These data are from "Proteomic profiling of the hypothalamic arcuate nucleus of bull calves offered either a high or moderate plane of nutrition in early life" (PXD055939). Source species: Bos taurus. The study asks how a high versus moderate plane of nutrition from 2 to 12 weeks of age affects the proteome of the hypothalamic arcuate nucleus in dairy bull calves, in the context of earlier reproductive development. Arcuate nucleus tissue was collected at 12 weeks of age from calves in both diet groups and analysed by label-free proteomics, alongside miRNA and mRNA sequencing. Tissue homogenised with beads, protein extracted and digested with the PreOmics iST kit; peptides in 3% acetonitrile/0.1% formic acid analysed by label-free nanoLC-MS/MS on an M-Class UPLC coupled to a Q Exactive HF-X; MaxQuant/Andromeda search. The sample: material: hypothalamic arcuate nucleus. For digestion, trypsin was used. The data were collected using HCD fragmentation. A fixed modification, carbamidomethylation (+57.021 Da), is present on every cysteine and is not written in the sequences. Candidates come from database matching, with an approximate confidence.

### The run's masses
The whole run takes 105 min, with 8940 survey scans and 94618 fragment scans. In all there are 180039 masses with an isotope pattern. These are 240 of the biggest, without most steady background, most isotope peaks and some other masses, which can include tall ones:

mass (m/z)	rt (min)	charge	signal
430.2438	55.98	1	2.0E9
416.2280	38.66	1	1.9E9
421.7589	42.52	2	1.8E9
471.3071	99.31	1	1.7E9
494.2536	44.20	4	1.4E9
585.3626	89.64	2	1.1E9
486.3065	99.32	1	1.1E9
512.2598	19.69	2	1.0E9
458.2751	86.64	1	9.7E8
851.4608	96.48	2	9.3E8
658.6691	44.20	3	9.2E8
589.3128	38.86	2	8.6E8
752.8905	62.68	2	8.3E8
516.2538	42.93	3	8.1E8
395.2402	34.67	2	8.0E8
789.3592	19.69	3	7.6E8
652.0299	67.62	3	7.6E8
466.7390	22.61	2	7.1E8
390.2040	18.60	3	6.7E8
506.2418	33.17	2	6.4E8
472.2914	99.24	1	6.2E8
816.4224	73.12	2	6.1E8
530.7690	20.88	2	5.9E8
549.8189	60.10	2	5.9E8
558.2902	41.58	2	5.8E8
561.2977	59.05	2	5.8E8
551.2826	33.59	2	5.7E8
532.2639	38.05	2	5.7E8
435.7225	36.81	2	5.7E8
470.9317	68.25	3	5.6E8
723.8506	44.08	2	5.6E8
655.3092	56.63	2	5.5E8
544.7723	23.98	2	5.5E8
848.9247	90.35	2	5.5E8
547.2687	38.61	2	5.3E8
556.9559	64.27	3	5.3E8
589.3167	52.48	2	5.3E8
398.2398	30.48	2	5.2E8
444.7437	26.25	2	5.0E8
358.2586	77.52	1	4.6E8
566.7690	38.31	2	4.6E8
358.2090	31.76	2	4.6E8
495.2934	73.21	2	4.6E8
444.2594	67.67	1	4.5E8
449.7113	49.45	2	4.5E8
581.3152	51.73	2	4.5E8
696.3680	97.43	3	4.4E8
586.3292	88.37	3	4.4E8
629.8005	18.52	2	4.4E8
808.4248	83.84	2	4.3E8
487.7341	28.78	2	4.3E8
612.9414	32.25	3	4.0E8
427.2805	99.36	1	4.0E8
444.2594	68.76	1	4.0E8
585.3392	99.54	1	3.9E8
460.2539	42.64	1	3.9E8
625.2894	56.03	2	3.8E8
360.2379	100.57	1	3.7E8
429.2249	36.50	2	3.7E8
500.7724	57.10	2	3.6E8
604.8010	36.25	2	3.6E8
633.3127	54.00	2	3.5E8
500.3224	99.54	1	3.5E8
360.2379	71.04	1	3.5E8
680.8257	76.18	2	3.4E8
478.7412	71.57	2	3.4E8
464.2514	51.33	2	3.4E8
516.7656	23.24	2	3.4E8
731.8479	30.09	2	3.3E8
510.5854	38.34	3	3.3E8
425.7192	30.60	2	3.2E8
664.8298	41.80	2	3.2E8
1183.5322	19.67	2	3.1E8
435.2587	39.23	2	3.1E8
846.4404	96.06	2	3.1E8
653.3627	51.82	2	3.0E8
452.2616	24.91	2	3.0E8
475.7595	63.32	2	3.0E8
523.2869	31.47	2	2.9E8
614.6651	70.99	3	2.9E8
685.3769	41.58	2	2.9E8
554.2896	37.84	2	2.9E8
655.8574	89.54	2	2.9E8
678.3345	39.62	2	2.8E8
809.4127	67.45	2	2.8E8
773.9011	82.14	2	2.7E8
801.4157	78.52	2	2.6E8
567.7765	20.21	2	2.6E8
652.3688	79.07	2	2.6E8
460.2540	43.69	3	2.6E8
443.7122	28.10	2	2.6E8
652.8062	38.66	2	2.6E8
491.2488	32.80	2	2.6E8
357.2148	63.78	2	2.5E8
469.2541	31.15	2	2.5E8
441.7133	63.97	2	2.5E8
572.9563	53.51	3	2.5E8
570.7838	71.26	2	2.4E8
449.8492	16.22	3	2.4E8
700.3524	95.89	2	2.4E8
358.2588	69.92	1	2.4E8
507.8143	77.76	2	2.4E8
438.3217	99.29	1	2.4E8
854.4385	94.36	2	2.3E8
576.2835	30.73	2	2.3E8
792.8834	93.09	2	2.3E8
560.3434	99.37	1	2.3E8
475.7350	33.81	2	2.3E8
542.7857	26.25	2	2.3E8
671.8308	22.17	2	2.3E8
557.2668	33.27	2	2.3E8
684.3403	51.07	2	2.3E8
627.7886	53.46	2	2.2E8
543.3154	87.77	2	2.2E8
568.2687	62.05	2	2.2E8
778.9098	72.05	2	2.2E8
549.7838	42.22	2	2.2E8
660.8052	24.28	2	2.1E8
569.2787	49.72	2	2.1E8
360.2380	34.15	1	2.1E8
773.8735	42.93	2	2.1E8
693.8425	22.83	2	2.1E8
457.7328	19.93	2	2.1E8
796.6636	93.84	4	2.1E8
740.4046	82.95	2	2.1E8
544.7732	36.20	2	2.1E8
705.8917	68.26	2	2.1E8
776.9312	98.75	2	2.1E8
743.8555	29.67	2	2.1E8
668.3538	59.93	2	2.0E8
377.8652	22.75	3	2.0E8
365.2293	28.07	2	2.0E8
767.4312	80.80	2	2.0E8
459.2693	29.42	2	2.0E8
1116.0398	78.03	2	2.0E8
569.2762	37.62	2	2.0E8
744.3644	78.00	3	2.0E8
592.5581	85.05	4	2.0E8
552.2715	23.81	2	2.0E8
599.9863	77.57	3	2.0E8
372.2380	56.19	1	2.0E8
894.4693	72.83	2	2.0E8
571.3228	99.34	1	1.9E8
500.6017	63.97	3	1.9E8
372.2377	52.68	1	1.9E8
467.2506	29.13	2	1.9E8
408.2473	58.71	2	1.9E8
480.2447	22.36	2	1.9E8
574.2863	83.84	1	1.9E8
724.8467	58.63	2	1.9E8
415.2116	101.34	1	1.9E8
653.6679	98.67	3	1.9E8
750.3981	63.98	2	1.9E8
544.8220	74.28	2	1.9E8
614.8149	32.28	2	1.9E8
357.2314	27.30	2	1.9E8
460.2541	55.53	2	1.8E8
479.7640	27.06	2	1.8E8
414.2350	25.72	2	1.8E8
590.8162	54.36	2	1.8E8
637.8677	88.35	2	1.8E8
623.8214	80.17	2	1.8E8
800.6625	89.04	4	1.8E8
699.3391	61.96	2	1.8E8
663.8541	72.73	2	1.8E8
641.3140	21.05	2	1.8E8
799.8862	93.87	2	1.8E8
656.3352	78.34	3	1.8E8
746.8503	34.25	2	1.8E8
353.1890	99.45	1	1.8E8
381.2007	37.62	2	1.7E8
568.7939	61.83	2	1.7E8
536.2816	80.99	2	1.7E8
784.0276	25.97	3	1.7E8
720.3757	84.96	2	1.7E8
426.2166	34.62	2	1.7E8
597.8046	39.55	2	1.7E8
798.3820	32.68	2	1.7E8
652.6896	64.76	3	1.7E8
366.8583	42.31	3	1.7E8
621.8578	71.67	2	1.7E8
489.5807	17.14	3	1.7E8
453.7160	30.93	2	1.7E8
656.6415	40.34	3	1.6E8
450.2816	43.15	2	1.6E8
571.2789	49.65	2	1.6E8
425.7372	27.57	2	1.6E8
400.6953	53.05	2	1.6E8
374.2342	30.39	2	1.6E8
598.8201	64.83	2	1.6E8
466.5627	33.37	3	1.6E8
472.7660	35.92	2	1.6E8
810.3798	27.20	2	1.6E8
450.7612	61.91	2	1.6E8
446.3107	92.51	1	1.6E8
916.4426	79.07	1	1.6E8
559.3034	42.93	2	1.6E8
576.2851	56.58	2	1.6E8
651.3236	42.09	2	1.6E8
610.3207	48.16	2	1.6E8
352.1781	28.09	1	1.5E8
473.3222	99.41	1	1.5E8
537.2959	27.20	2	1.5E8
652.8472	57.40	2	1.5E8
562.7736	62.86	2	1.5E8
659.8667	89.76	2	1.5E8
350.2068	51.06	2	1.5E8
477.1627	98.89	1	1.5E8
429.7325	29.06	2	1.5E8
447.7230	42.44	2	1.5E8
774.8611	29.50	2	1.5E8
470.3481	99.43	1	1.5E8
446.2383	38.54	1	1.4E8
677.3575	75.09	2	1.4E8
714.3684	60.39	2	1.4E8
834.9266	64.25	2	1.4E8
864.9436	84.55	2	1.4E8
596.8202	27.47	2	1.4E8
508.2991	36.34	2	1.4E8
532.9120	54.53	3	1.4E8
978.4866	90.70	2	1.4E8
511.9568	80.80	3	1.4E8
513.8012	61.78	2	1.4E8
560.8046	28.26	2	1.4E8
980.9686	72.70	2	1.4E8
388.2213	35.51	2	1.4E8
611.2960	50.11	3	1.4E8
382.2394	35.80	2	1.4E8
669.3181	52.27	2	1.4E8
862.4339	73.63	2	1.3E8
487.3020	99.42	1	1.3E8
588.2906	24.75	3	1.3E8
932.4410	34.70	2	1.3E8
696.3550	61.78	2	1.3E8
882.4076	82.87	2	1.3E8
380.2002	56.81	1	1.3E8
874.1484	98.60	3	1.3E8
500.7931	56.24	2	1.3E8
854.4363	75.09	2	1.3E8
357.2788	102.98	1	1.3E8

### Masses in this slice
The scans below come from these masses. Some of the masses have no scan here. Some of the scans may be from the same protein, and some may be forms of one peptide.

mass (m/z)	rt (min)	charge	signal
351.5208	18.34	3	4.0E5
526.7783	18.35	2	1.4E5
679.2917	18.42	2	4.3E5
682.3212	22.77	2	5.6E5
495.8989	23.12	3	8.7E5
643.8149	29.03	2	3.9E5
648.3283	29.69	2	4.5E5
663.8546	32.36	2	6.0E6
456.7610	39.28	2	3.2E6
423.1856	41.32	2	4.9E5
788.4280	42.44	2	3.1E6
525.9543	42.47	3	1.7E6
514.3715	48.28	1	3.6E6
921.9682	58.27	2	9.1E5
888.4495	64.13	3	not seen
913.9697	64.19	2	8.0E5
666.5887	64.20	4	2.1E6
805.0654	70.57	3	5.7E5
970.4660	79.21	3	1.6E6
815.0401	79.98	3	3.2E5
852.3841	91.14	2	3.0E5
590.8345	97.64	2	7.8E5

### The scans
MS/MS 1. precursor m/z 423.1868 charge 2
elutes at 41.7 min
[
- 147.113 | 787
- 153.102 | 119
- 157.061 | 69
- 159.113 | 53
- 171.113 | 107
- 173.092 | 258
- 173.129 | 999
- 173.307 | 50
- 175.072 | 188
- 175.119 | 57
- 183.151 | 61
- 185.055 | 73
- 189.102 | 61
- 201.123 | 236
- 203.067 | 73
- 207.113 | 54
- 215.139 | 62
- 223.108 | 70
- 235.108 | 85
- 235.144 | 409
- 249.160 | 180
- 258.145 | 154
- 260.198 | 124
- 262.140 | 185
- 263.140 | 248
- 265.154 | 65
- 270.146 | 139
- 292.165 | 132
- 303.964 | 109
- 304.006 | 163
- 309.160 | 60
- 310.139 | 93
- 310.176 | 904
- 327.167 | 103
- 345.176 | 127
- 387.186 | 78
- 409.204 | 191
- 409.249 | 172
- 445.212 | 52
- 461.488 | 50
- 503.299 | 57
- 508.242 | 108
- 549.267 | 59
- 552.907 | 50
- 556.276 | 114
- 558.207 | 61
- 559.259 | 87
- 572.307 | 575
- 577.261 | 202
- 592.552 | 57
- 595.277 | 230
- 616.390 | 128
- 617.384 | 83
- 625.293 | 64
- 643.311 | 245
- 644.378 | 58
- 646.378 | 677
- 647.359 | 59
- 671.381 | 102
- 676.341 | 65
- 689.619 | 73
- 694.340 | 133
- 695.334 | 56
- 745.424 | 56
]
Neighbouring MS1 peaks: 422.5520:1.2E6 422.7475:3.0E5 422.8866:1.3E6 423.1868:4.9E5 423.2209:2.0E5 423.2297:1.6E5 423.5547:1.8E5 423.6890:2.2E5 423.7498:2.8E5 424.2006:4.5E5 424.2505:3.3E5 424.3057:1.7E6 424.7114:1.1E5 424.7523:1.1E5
Assignment: DSSFFDK, 85%; or anything else, 15%
From: Brain enriched myelin associated protein 1 (BCAS1, A0A3Q1LQB6)
Annotated peaks: 147.113 -> y1, 175.072 -> a2, 185.055 -> b2-H2O, 203.067 -> b2, 262.140 -> y2, 409.204 -> y3, 556.276 -> y4, 625.293 -> y5-H2O, 643.311 -> y5

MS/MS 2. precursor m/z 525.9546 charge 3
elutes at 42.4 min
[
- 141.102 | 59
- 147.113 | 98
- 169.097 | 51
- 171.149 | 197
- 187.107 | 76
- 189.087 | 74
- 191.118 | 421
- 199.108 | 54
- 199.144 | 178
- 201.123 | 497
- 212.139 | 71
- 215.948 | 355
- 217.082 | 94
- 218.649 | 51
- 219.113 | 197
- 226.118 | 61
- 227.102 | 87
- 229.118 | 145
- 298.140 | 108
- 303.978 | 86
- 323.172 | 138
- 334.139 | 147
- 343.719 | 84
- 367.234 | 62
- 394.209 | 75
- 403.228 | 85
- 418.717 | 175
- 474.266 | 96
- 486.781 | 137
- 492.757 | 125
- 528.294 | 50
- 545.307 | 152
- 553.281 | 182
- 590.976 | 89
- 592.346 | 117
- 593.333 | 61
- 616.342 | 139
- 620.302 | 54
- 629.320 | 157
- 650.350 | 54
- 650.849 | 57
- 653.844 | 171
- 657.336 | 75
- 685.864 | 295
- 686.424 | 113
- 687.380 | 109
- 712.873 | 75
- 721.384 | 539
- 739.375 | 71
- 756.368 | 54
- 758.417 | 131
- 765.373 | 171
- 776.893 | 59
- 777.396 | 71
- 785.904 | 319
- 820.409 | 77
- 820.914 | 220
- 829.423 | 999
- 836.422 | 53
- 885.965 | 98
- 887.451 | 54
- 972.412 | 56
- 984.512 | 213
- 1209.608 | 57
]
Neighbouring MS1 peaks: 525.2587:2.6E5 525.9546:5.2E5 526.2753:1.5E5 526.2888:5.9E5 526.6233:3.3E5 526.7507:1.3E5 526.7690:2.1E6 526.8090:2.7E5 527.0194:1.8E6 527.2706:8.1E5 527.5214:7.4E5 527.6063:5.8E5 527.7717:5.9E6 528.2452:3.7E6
Assignment: VVAPPQPEAAAAAAGQK, 99%
From: Brain enriched myelin associated protein 1 (BCAS1, A0A3Q1LQB6)
Annotated peaks: 147.113 -> y1, 171.149 -> a2, 199.144 -> b2, 298.140 -> internal-PEA, 323.172 -> internal-PPQ, 367.234 -> b4, 394.209 -> internal-APPQ, 403.228 -> y4, 474.266 -> y5, 492.757 -> y11²⁺, 545.307 -> y6, 592.346 -> b6, 616.342 -> y7, 620.302 -> internal-PPQPEA, 653.844 -> y14²⁺, 687.380 -> y8, 758.417 -> y9, 887.451 -> y10, 984.512 -> y11, 1209.608 -> y13

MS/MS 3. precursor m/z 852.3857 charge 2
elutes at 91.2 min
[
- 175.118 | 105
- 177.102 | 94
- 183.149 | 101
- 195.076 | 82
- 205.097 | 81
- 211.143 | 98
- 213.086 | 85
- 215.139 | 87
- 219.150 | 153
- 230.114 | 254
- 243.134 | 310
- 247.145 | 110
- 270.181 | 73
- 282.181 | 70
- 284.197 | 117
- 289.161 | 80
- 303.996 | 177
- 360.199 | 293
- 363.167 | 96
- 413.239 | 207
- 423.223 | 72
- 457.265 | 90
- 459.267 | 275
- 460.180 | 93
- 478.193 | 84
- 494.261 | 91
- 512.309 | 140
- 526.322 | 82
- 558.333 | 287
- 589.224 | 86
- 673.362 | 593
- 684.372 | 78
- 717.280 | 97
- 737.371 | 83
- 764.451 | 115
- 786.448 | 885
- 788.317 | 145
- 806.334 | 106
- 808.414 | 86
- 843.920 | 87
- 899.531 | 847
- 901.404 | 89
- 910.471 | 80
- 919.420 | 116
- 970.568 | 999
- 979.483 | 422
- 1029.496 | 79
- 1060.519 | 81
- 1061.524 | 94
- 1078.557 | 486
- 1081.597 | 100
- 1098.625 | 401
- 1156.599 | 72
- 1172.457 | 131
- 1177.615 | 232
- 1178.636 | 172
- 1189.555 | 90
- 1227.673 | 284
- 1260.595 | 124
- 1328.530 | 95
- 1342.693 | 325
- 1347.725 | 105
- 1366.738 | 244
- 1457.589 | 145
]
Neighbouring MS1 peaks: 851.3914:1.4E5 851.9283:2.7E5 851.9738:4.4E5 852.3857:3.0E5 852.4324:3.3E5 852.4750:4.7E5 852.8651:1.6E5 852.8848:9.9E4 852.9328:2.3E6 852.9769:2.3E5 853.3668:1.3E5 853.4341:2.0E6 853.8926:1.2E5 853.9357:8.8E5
Assignment: EDAQAENSSIMSFFK, 60%; or anything else, 40%
From: Brain enriched myelin associated protein 1 (BCAS1, A0A3Q1LQB6), if the peptide is right
Annotated peaks: 1060.519 -> y9, 1061.524 -> y9 13C, 1189.555 -> y10, 1260.595 -> y11
Likely interfering peptide: GFGTDEQAIIDVVANR/2 at m/z 852.93, with 175.118 -> y1, 205.097 -> b2, 289.161 -> y2, 360.199 -> y3, 363.167 -> b4, 459.267 -> y4, 478.193 -> b5, 558.333 -> y5, 673.362 -> y6, 786.448 -> y7, 806.334 -> b8, 899.531 -> y8, 919.420 -> b9, 970.568 -> y9, 1098.625 -> y10, 1227.673 -> y11, 1342.693 -> y12

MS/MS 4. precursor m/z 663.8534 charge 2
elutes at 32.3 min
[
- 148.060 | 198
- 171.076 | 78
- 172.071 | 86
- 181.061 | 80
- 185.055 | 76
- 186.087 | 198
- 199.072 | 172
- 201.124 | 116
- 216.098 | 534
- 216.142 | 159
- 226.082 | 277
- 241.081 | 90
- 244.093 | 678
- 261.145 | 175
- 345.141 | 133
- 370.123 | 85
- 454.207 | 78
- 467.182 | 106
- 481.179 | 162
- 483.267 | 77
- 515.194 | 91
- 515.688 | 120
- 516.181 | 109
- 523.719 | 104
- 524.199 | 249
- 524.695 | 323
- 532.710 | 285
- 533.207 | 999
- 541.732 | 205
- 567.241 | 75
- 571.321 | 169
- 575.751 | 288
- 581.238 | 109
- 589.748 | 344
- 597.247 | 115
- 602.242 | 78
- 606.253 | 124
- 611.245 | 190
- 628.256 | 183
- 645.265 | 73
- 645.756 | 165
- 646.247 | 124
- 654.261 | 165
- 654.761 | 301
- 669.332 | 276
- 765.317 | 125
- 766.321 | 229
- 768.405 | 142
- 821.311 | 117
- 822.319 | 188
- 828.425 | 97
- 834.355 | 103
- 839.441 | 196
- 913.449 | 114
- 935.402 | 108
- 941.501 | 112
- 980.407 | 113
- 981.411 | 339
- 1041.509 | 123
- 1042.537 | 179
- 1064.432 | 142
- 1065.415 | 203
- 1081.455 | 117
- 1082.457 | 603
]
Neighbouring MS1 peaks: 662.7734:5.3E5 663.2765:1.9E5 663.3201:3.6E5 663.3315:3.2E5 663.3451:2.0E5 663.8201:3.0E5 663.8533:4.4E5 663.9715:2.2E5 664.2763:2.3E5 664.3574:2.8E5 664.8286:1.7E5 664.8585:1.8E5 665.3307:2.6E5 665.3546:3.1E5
Assignment: ANVTLQEPQGAAK, 90%
From: Brain enriched myelin associated protein 1 (BCAS1, A0A3Q1LQB6)
Annotated peaks: 186.087 -> b2, 201.124 -> y2-NH3, 571.321 -> y6, 828.425 -> y8, 941.501 -> y9, 1042.537 -> y10
Likely interfering peptide: EEEVAVGEGPGPR/2 at m/z 663.32, with 483.267 -> y5, 669.332 -> y7, 768.405 -> y8, 839.441 -> y9

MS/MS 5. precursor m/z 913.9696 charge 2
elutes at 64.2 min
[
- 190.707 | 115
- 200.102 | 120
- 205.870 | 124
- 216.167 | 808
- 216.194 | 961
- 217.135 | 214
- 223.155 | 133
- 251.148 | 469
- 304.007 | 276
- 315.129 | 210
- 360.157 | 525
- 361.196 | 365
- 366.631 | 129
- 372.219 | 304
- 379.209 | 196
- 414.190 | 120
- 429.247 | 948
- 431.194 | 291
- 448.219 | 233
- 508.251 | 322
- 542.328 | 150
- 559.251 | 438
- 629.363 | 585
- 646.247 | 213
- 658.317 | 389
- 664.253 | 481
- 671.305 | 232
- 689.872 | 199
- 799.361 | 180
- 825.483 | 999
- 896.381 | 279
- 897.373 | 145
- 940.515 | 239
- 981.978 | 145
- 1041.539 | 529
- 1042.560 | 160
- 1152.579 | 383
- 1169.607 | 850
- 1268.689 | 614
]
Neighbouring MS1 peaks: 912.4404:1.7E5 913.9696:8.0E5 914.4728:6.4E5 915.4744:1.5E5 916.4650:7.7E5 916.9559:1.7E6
Assignment: MLDAQVQTDPVSIGPAGK, 99%
From: Brain enriched myelin associated protein 1 (BCAS1, A0A3Q1LQB6)
Annotated peaks: 200.102 -> internal-AQ, 217.135 -> a2, 315.129 -> internal-DAQ, 360.157 -> b3, 372.219 -> y4, 429.247 -> y5, 431.194 -> b4, 542.328 -> y6, 559.251 -> b5, 629.363 -> y7, 658.317 -> b6, 689.872 -> y14-H2O²⁺, 825.483 -> y9, 940.515 -> y10, 1041.539 -> y11, 1152.579 -> y12-NH3, 1169.607 -> y12, 1268.689 -> y13

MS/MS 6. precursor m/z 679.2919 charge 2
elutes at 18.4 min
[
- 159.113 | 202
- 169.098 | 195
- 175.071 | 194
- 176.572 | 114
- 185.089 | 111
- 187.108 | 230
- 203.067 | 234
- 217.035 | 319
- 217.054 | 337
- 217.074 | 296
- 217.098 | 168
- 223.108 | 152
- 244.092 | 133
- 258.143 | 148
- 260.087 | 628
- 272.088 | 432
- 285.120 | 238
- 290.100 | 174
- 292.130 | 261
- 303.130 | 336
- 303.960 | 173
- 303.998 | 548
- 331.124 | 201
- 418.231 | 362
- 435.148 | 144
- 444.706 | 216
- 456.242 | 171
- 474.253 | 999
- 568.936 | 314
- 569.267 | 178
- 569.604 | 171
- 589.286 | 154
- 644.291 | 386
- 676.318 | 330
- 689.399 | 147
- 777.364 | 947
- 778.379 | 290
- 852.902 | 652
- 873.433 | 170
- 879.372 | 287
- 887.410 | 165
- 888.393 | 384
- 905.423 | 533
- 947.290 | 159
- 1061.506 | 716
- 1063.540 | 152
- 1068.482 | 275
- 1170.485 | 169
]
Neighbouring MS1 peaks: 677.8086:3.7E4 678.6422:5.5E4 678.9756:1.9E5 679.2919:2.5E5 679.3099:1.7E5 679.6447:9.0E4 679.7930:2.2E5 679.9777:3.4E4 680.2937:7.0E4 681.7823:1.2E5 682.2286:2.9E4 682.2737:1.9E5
Assignment: DSSYQTSDPTEK, 99%
From: Brain enriched myelin associated protein 1 (BCAS1, A0A3Q1LQB6)
Annotated peaks: 175.071 -> a2, 203.067 -> b2, 258.143 -> y2-H2O, 272.088 -> b3-H2O, 290.100 -> b3, 435.148 -> b4-H2O, 444.706 -> y8-NH3²⁺, 456.242 -> y4-H2O, 474.253 -> y4, 569.267 -> y10-H2O²⁺, 589.286 -> y5, 676.318 -> y6, 777.364 -> y7, 887.410 -> y8-H2O, 888.393 -> y8-NH3, 905.423 -> y8, 1068.482 -> y9

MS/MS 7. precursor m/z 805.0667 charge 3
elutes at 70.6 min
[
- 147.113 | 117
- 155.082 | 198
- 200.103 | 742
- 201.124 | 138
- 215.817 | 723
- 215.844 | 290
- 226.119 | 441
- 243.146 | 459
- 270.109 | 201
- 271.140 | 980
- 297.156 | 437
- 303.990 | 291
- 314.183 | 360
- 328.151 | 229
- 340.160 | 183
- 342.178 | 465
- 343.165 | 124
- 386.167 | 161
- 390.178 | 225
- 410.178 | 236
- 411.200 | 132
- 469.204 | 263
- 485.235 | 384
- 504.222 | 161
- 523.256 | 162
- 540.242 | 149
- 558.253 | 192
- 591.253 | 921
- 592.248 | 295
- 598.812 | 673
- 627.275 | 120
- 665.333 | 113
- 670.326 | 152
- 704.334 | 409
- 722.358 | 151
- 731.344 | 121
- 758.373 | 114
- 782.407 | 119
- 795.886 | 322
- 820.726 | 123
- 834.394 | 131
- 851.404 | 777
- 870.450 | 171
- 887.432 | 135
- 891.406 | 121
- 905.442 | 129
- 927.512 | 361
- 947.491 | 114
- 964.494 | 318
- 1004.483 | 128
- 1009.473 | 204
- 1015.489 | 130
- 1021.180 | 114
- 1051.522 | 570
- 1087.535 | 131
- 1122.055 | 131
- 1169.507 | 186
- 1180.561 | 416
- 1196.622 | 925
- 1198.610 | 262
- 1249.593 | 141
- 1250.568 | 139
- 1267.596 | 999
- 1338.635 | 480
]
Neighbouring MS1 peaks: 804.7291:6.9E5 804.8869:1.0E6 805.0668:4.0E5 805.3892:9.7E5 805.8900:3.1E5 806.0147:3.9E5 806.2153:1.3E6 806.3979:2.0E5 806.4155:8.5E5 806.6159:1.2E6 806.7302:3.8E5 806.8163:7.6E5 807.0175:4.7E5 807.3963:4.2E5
Assignment: AGQEVPTVSCSVPGDPEQLEIAK picked at isotope +2, 90%
From: Brain enriched myelin associated protein 1 (BCAS1, A0A3Q1LQB6)
Annotated peaks: 147.113 -> y1, 201.124 -> y2-NH3, 386.167 -> b4, 485.235 -> b5, 598.812 -> y11²⁺, 665.333 -> b7-H2O, 782.407 -> b8, 927.512 -> y8, 1196.622 -> y11

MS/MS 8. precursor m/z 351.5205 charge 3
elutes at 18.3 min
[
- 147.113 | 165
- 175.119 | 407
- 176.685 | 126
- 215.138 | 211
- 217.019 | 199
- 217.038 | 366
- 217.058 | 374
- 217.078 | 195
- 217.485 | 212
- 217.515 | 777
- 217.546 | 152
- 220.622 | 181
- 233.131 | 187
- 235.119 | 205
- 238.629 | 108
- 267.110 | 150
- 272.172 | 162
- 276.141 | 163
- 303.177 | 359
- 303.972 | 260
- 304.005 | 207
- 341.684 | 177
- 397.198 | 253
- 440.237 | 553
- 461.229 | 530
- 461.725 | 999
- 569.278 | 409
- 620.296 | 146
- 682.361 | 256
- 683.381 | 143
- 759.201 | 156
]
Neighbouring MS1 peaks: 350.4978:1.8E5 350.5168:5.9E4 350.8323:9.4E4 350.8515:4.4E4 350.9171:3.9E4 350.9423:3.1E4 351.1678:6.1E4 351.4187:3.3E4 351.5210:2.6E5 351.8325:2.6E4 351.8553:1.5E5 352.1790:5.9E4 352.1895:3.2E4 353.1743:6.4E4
Assignment: IQELEHQR, 99%
From: a variant or close relative of Rab GTPase-activating protein 1 (RABGAP1, F1N746)
Annotated peaks: 175.119 -> y1, 220.622 -> y3²⁺, 267.110 -> internal-EH, 276.141 -> y4-H2O²⁺, 303.177 -> y2, 341.684 -> y5²⁺, 397.198 -> y6-H2O²⁺, 440.237 -> y3, 461.229 -> y7-H2O²⁺, 461.725 -> y7-NH3²⁺, 569.278 -> y4, 682.361 -> y5

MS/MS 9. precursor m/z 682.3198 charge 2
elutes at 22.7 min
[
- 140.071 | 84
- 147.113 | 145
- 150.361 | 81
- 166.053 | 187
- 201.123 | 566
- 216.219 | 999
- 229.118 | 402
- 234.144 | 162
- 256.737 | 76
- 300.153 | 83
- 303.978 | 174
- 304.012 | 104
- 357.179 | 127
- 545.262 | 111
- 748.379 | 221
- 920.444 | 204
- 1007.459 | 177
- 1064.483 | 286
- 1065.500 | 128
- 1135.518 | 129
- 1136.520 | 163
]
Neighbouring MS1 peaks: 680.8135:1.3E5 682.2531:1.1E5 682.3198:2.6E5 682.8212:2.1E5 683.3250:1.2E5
Assignment: DIAGSGDGTQEVSK, 99%
From: SAFB-like transcription modulator (SLTM, A0A3Q1NB02)
Annotated peaks: 147.113 -> y1, 201.123 -> a2, 229.118 -> b2, 234.144 -> y2, 300.153 -> b3, 357.179 -> b4, 748.379 -> y7, 920.444 -> y9, 1007.459 -> y10, 1064.483 -> y11, 1135.518 -> y12, 1136.520 -> y12 13C

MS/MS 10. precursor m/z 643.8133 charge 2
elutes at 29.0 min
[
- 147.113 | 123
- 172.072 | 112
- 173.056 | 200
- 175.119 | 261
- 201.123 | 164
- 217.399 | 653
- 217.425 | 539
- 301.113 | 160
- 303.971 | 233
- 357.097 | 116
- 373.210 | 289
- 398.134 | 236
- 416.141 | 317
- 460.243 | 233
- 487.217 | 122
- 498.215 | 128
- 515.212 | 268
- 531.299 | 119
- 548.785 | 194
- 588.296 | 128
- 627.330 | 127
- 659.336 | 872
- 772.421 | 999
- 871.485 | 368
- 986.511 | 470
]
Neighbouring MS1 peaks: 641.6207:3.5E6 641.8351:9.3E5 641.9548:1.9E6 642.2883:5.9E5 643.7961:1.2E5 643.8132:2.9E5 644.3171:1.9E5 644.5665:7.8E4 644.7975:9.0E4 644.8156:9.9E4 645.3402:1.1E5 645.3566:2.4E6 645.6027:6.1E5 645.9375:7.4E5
Assignment: DGQDVIAQSPEK, 99%
From: SAFB-like transcription modulator (SLTM, A0A3Q1NB02)
Annotated peaks: 147.113 -> y1, 173.056 -> b2, 301.113 -> b3, 373.210 -> y3, 398.134 -> b4-H2O, 416.141 -> b4, 460.243 -> y4, 487.217 -> a5, 515.212 -> b5, 548.785 -> y10-H2O²⁺, 588.296 -> y5, 659.336 -> y6, 772.421 -> y7, 871.485 -> y8, 986.511 -> y9

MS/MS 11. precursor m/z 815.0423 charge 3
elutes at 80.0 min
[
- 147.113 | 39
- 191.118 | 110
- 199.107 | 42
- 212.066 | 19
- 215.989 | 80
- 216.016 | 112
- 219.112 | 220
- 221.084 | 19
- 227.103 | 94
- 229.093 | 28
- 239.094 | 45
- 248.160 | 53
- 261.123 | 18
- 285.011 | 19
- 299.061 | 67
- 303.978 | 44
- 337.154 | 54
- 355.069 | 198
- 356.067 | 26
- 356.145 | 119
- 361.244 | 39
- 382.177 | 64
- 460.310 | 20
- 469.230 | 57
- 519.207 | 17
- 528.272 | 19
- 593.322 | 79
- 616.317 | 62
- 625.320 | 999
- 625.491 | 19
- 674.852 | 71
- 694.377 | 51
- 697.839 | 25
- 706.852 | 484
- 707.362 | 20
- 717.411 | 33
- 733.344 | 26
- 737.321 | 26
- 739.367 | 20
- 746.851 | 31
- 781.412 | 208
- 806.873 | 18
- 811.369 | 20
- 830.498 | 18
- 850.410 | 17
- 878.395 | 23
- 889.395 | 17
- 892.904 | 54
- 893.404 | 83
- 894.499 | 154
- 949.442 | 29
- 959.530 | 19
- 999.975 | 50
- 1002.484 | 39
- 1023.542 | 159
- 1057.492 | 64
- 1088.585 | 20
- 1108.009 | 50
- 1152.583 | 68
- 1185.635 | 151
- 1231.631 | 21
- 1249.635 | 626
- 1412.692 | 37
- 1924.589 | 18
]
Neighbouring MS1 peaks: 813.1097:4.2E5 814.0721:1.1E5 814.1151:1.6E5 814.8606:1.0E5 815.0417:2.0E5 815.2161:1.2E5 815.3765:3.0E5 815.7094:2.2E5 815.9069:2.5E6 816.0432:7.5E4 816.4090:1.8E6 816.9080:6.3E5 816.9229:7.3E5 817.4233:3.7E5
Assignment: NNTDTLYEVVCLESESERER, 90%
From: Rab GTPase-activating protein 1 (RABGAP1, F1N746)
Annotated peaks: 212.066 -> b2-NH3, 229.093 -> b2, 746.851 -> y12²⁺, 811.369 -> y13²⁺, 892.904 -> y14²⁺, 893.404 -> y14²⁺ 13C, 949.442 -> y15²⁺, 999.975 -> y16²⁺, 1057.492 -> y17²⁺, 1108.009 -> y18²⁺
Likely interfering peptide: AFYPEEISSM(ox)VLTK/2 at m/z 815.91, with 147.113 -> y1, 219.112 -> b2, 248.160 -> y2, 361.244 -> y3, 382.177 -> b3, 460.310 -> y4, 694.377 -> y6, 781.412 -> y7, 1152.583 -> y10, 1249.635 -> y11, 1412.692 -> y12

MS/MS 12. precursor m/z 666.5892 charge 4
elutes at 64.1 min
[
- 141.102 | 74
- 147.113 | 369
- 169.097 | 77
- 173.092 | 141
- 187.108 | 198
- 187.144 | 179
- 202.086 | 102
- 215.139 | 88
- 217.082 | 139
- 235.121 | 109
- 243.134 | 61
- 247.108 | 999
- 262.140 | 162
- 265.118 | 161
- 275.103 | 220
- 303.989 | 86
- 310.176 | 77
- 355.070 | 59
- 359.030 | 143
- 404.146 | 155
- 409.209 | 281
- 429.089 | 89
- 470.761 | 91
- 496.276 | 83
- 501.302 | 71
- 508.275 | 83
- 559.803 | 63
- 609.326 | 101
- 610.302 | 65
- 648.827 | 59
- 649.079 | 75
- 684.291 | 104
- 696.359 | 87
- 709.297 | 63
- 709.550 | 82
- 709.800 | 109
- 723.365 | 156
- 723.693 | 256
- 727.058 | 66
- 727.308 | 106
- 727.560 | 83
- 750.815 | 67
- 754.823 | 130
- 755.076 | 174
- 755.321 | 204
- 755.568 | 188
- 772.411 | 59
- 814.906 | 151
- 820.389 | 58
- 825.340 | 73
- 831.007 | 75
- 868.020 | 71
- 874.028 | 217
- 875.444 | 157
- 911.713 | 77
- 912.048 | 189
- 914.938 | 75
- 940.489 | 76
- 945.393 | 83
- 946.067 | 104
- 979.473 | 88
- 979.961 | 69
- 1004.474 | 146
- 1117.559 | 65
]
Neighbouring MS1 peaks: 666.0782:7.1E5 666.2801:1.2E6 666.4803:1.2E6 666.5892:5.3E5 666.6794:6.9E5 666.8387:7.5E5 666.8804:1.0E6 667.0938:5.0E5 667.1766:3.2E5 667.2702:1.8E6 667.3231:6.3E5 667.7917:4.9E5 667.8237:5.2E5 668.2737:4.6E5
Assignment: APVDLPLEAESTEHPHPAAEAPGLSK, 90%
From: Brain enriched myelin associated protein 1 (BCAS1, A0A3Q1LQB6)
Annotated peaks: 141.102 -> a2, 147.113 -> y1, 169.097 -> b2, 470.761 -> y10²⁺, 496.276 -> b5, 501.302 -> y5, 610.302 -> y18³⁺, 648.827 -> y25⁴⁺, 649.079 -> y25⁴⁺ 13C, 723.365 -> y21³⁺, 723.693 -> y21³⁺ 13C, 772.411 -> y8, 814.906 -> y16²⁺, 914.938 -> y18²⁺, 979.473 -> y19²⁺

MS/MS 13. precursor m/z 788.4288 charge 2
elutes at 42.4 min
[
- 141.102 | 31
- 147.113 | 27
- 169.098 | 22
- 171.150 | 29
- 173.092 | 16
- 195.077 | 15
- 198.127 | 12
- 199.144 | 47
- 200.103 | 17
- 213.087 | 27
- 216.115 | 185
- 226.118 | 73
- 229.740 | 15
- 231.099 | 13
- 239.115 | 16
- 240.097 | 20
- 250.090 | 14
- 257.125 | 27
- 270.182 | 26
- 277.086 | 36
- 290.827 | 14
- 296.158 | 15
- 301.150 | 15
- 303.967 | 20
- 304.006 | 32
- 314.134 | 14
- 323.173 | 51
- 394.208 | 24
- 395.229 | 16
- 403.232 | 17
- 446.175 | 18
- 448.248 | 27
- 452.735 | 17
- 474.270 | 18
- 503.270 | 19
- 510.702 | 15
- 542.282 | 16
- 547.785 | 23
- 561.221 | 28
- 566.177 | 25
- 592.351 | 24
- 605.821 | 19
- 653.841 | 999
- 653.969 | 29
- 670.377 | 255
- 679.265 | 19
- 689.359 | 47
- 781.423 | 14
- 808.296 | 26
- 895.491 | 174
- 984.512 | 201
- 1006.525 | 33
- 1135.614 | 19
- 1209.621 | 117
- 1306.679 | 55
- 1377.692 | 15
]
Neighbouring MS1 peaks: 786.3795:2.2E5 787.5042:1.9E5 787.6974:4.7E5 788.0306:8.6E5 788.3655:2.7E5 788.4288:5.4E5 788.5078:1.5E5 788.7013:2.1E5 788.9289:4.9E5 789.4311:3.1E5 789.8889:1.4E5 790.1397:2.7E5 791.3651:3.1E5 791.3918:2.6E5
Same neutral mass as scan 2, at another charge and at about the same time. Recurring here: scan 2's b2, b6, y1, y4, y5, y11, y13 and y14²⁺.
Assignment: VVAPPQPEAAAAAAGQK, 90%
From: Brain enriched myelin associated protein 1 (BCAS1, A0A3Q1LQB6)
Annotated peaks: 141.102 -> internal-AP-CO, 147.113 -> y1, 169.098 -> internal-AP, 171.150 -> a2, 199.144 -> b2, 200.103 -> internal-AAG, 226.118 -> internal-PQ, 257.125 -> internal-AGQ, 270.182 -> b3, 323.173 -> internal-PPQ, 394.208 -> internal-APPQ, 403.232 -> y4, 474.270 -> y5, 547.785 -> y12-H2O²⁺, 592.351 -> b6, 653.841 -> y14²⁺, 689.359 -> y15²⁺, 984.512 -> y11, 1209.621 -> y13, 1306.679 -> y14

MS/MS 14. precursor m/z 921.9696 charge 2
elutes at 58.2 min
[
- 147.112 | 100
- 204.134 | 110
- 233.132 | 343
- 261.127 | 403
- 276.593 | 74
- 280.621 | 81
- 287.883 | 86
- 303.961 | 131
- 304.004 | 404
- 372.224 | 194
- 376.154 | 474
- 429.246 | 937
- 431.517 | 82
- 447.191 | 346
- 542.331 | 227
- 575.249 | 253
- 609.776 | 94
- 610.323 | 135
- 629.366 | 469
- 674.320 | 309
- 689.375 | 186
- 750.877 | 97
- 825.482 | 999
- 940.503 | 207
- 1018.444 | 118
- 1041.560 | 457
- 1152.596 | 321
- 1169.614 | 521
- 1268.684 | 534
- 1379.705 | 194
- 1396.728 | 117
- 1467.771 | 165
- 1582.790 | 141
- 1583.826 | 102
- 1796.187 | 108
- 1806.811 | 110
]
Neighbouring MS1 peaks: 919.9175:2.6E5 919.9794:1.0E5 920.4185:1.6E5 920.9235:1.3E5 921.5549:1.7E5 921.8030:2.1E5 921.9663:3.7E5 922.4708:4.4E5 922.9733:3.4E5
Compared with scan 5, this peptide measures about 16.00 Da heavier. The peaks in common include scan 5's y5, y6, y7, y9, y10, y11, y12 and y13. Moved by the same mass: that scan's b3 to 376.154, b4 to 447.191, b5 to 575.249, b6 to 674.320.
Assignment: M(ox)LDAQVQTDPVSIGPAGK, 99%
From: Brain enriched myelin associated protein 1 (BCAS1, A0A3Q1LQB6)
Annotated peaks: 147.112 -> y1, 204.134 -> y2, 233.132 -> a2, 261.127 -> b2, 372.224 -> y4, 376.154 -> b3, 429.246 -> y5, 447.191 -> b4, 542.331 -> y6, 575.249 -> b5, 610.323 -> b6-CH4SO, 629.366 -> y7, 674.320 -> b6, 825.482 -> y9, 940.503 -> y10, 1018.444 -> b9, 1041.560 -> y11, 1152.596 -> y12-NH3, 1169.614 -> y12, 1268.684 -> y13, 1379.705 -> y14-NH3, 1396.728 -> y14, 1467.771 -> y15, 1582.790 -> y16

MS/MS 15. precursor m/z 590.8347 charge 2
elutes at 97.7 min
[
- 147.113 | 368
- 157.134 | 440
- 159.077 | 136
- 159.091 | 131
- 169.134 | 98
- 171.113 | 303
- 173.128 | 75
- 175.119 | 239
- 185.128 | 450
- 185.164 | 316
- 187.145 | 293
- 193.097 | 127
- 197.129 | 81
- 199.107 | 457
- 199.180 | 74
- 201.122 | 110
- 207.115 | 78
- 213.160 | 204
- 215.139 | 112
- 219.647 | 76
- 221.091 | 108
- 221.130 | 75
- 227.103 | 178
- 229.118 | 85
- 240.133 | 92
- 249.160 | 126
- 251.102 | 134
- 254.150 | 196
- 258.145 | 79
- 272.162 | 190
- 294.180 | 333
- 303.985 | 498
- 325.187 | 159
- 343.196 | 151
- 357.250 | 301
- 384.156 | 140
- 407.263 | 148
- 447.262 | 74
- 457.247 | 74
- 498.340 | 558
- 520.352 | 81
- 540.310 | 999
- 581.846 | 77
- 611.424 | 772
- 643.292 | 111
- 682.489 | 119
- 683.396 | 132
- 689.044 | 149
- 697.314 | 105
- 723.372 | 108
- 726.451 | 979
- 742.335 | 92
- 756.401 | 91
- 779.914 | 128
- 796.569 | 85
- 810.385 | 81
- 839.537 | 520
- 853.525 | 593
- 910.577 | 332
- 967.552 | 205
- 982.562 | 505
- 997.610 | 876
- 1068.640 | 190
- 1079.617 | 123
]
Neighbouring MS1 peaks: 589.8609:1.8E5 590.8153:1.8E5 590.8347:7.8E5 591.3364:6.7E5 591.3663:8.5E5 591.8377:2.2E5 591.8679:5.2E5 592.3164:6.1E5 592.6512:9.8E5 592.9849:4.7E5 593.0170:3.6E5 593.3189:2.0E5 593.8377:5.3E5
Assignment: TPEGLYLLFK, 99%
From: Dopamine beta-hydroxylase (DBH, P15101)
Annotated peaks: 147.113 -> y1, 171.113 -> a2, 199.107 -> b2, 294.180 -> y2, 407.263 -> y3, 447.262 -> internal-GLYL, 520.352 -> y4, 540.310 -> y9²⁺, 756.401 -> b7-H2O, 853.525 -> y7, 982.562 -> y8, 1079.617 -> y9
Likely interfering peptide: LASALDLPLLR/2 at m/z 591.37, with 175.119 -> y1, 185.128 -> b2, 272.162 -> b3, 343.196 -> b4, 498.340 -> y4, 611.424 -> y5, 726.451 -> y6, 839.537 -> y7, 910.577 -> y8, 997.610 -> y9, 1068.640 -> y10

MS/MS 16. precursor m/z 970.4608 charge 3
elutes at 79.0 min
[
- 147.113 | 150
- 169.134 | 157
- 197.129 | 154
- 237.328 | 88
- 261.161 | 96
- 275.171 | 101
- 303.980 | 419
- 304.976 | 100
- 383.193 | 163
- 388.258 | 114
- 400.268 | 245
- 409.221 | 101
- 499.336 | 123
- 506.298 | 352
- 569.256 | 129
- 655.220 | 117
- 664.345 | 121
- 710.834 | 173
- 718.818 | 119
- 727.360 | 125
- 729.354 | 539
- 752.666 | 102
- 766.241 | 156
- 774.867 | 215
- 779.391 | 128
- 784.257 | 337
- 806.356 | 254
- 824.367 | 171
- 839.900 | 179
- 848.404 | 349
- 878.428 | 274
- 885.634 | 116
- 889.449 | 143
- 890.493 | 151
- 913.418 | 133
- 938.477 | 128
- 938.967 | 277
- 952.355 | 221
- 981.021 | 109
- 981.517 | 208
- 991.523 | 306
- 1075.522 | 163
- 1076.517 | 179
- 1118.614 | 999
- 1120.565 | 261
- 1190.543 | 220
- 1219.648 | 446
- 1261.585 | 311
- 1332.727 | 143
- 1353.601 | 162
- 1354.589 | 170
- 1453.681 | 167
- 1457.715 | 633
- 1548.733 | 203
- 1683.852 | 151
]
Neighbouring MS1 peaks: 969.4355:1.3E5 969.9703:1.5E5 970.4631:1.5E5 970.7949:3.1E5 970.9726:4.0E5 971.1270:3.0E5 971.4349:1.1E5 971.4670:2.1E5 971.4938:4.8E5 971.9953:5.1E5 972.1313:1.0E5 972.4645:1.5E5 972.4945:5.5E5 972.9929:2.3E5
Assignment: LLNQEEGEYYNVPVADADNCNLLQK, 90%
From: Protein kinase C gamma type (PRKCG, P05128)
Annotated peaks: 147.113 -> y1, 275.171 -> y2, 383.193 -> internal-PVAD, 388.258 -> y3, 569.256 -> internal-PVADAD, 727.360 -> b6, 729.354 -> y13²⁺, 889.449 -> y7, 913.418 -> b8, 1075.522 -> y9, 1076.517 -> y9 13C, 1190.543 -> y10, 1261.585 -> y11, 1353.601 -> b11, 1457.715 -> y13

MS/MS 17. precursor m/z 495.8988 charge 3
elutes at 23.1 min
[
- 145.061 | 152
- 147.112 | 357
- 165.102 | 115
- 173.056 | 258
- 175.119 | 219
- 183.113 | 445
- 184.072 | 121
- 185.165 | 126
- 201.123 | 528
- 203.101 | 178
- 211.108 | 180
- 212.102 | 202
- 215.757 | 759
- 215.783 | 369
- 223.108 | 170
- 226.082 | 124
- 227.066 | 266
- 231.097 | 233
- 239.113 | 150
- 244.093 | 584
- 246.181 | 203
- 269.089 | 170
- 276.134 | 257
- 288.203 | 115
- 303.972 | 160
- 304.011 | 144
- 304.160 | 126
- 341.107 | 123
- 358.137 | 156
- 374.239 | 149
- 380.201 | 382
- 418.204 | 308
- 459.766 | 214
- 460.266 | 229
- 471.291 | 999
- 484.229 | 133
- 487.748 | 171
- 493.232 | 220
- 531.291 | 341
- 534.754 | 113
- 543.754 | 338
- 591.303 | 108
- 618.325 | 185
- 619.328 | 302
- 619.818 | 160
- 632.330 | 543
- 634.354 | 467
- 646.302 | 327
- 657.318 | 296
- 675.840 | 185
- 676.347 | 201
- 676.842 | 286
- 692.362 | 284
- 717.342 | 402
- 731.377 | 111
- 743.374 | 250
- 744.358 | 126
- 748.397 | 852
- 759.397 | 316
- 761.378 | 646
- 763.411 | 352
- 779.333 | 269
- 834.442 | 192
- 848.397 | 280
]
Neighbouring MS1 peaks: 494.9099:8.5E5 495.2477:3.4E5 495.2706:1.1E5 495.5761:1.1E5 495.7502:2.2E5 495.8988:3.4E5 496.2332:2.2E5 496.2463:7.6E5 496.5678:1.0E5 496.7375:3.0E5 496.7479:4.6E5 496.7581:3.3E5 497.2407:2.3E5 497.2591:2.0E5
Assignment: GDGGITHSEEINEK, 99%
From: Brain enriched myelin associated protein 1 (BCAS1, A0A3Q1LQB6)
Annotated peaks: 145.061 -> a2, 147.112 -> y1, 173.056 -> b2, 269.089 -> b4-H2O, 484.229 -> y8-H2O²⁺, 493.232 -> y8²⁺, 534.754 -> y9-H2O²⁺, 543.754 -> y9²⁺, 632.330 -> y5, 657.318 -> y12²⁺, 848.397 -> y7

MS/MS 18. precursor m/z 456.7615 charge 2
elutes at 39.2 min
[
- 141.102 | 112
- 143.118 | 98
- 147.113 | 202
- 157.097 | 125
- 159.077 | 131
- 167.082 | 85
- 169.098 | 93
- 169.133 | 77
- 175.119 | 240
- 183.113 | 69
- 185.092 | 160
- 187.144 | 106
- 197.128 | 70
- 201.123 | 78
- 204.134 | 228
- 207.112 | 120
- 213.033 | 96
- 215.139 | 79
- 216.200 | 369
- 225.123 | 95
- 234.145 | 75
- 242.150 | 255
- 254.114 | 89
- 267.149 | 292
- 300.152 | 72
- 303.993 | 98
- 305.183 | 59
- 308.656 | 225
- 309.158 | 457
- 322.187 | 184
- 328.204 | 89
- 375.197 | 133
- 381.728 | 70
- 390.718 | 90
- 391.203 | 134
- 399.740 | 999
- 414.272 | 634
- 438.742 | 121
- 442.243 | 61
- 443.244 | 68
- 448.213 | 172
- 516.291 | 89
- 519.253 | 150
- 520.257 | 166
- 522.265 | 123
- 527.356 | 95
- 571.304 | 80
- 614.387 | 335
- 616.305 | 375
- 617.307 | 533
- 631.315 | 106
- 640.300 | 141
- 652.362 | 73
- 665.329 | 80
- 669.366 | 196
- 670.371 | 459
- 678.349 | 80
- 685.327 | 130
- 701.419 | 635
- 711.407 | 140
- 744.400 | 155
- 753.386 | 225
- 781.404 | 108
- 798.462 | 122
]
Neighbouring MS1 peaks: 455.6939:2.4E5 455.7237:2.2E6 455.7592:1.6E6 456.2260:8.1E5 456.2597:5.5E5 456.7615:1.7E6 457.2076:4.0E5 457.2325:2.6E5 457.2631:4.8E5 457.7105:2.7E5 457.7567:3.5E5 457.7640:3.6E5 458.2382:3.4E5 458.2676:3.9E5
Assignment: GGPSSLPLGK, 99%
From: Brain enriched myelin associated protein 1 (BCAS1, A0A3Q1LQB6)
Annotated peaks: 147.113 -> y1, 204.134 -> y2, 399.740 -> y8²⁺, 414.272 -> y4, 527.356 -> y5, 614.387 -> y6, 701.419 -> y7

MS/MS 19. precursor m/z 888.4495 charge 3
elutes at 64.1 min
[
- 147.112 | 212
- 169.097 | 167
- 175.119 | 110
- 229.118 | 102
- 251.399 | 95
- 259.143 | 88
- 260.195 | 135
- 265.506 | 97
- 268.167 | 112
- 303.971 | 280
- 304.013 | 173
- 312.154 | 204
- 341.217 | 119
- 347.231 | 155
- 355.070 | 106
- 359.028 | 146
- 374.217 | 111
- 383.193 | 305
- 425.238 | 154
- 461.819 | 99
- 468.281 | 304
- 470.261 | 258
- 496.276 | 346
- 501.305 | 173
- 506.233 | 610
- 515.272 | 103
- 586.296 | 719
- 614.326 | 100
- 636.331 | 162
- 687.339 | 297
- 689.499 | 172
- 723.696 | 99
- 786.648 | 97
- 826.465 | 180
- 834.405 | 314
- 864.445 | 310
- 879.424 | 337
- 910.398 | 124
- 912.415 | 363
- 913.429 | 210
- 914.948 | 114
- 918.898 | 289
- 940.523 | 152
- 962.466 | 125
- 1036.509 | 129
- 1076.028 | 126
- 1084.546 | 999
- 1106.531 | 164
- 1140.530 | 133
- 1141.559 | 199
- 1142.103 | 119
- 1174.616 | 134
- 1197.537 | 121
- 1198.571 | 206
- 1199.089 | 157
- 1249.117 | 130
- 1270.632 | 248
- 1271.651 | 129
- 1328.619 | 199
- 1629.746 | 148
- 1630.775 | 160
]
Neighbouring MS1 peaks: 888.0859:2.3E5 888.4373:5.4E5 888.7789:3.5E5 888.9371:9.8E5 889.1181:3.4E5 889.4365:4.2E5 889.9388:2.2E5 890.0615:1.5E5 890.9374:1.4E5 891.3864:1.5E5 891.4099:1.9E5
The same neutral mass as scan 12, in a different charge state and at about the same time. Recurring here: that scan's b2, b5, y1, y5 and y18²⁺.
Assignment: APVDLPLEAESTEHPHPAAEAPGLSK, 90%
From: Brain enriched myelin associated protein 1 (BCAS1, A0A3Q1LQB6)
Annotated peaks: 147.112 -> y1, 169.097 -> b2, 268.167 -> b3, 312.154 -> internal-PVD, 347.231 -> y3, 383.193 -> b4, 425.238 -> internal-PVDL, 468.281 -> a5, 496.276 -> b5, 501.305 -> y5, 879.424 -> y17²⁺, 914.948 -> y18²⁺, 940.523 -> y10, 1076.028 -> y21-NH3²⁺, 1084.546 -> y21²⁺, 1174.616 -> y12, 1198.571 -> y23²⁺

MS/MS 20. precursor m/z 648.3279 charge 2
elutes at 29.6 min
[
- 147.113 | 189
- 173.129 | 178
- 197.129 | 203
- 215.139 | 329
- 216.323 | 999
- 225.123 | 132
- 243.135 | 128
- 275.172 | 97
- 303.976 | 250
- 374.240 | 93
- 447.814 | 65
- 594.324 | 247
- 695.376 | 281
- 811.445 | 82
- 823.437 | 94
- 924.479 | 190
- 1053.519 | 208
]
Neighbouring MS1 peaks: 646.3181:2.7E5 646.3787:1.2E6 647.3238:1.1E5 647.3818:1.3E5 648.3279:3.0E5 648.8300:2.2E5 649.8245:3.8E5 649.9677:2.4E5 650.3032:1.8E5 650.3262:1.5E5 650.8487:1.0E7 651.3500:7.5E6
Assignment: ELETQTGYVQK, 99%
From: Janus kinase and microtubule interacting protein 2 (JAKMIP2, A0A3Q1N956)
Annotated peaks: 147.113 -> y1, 215.139 -> a2, 225.123 -> b2-H2O, 243.135 -> b2, 275.172 -> y2, 374.240 -> y3, 594.324 -> y5, 695.376 -> y6, 823.437 -> y7, 924.479 -> y8, 1053.519 -> y9

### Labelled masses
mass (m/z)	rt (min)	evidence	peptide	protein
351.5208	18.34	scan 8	IQELEHQR	a variant or close relative of RABGAP1
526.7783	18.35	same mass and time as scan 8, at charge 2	IQELEHQR	a variant or close relative of RABGAP1
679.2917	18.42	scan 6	DSSYQTSDPTEK	BCAS1
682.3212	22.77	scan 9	DIAGSGDGTQEVSK	SLTM
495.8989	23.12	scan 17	GDGGITHSEEINEK	BCAS1
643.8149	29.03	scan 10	DGQDVIAQSPEK	SLTM
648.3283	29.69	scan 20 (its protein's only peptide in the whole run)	ELETQTGYVQK	JAKMIP2 (rests on one peptide)
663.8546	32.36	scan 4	ANVTLQEPQGAAK	BCAS1
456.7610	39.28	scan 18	GGPSSLPLGK	BCAS1
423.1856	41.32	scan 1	DSSFFDK	BCAS1
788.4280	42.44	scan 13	VVAPPQPEAAAAAAGQK	BCAS1
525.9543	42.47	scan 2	VVAPPQPEAAAAAAGQK	BCAS1
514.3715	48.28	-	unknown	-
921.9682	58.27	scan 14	M(ox)LDAQVQTDPVSIGPAGK	BCAS1
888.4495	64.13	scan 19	APVDLPLEAESTEHPHPAAEAPGLSK	BCAS1
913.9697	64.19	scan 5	MLDAQVQTDPVSIGPAGK	BCAS1
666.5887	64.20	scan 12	APVDLPLEAESTEHPHPAAEAPGLSK	BCAS1
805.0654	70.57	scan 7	AGQEVPTVSCSVPGDPEQLEIAK picked at isotope +2	BCAS1
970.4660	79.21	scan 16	LLNQEEGEYYNVPVADADNCNLLQK	PRKCG
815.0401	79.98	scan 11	NNTDTLYEVVCLESESERER	RABGAP1
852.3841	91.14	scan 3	EDAQAENSSIMSFFK (uncertain)	BCAS1, if the peptide is right
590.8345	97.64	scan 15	TPEGLYLLFK	DBH

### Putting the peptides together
- Scans 1, 2, 4, 5, 6, 7, 12, 13, 14, 17, 18 and 19: 9 peptides of Brain enriched myelin associated protein 1 (BCAS1, A0A3Q1LQB6). These scans cover residues 190-196, 207-232, 250-272, 366-378, 390-399, 480-522 and 593-610 of its 612 residues. Scan 3 may belong here too.
- Scans 8 and 11: 2 peptides of Rab GTPase-activating protein 1 (RABGAP1, F1N746) or of its close relatives.
- Scans 9 and 10: 2 peptides of SAFB-like transcription modulator (SLTM, A0A3Q1NB02). These scans cover residues 197-210 and 281-292 of its 1031 residues.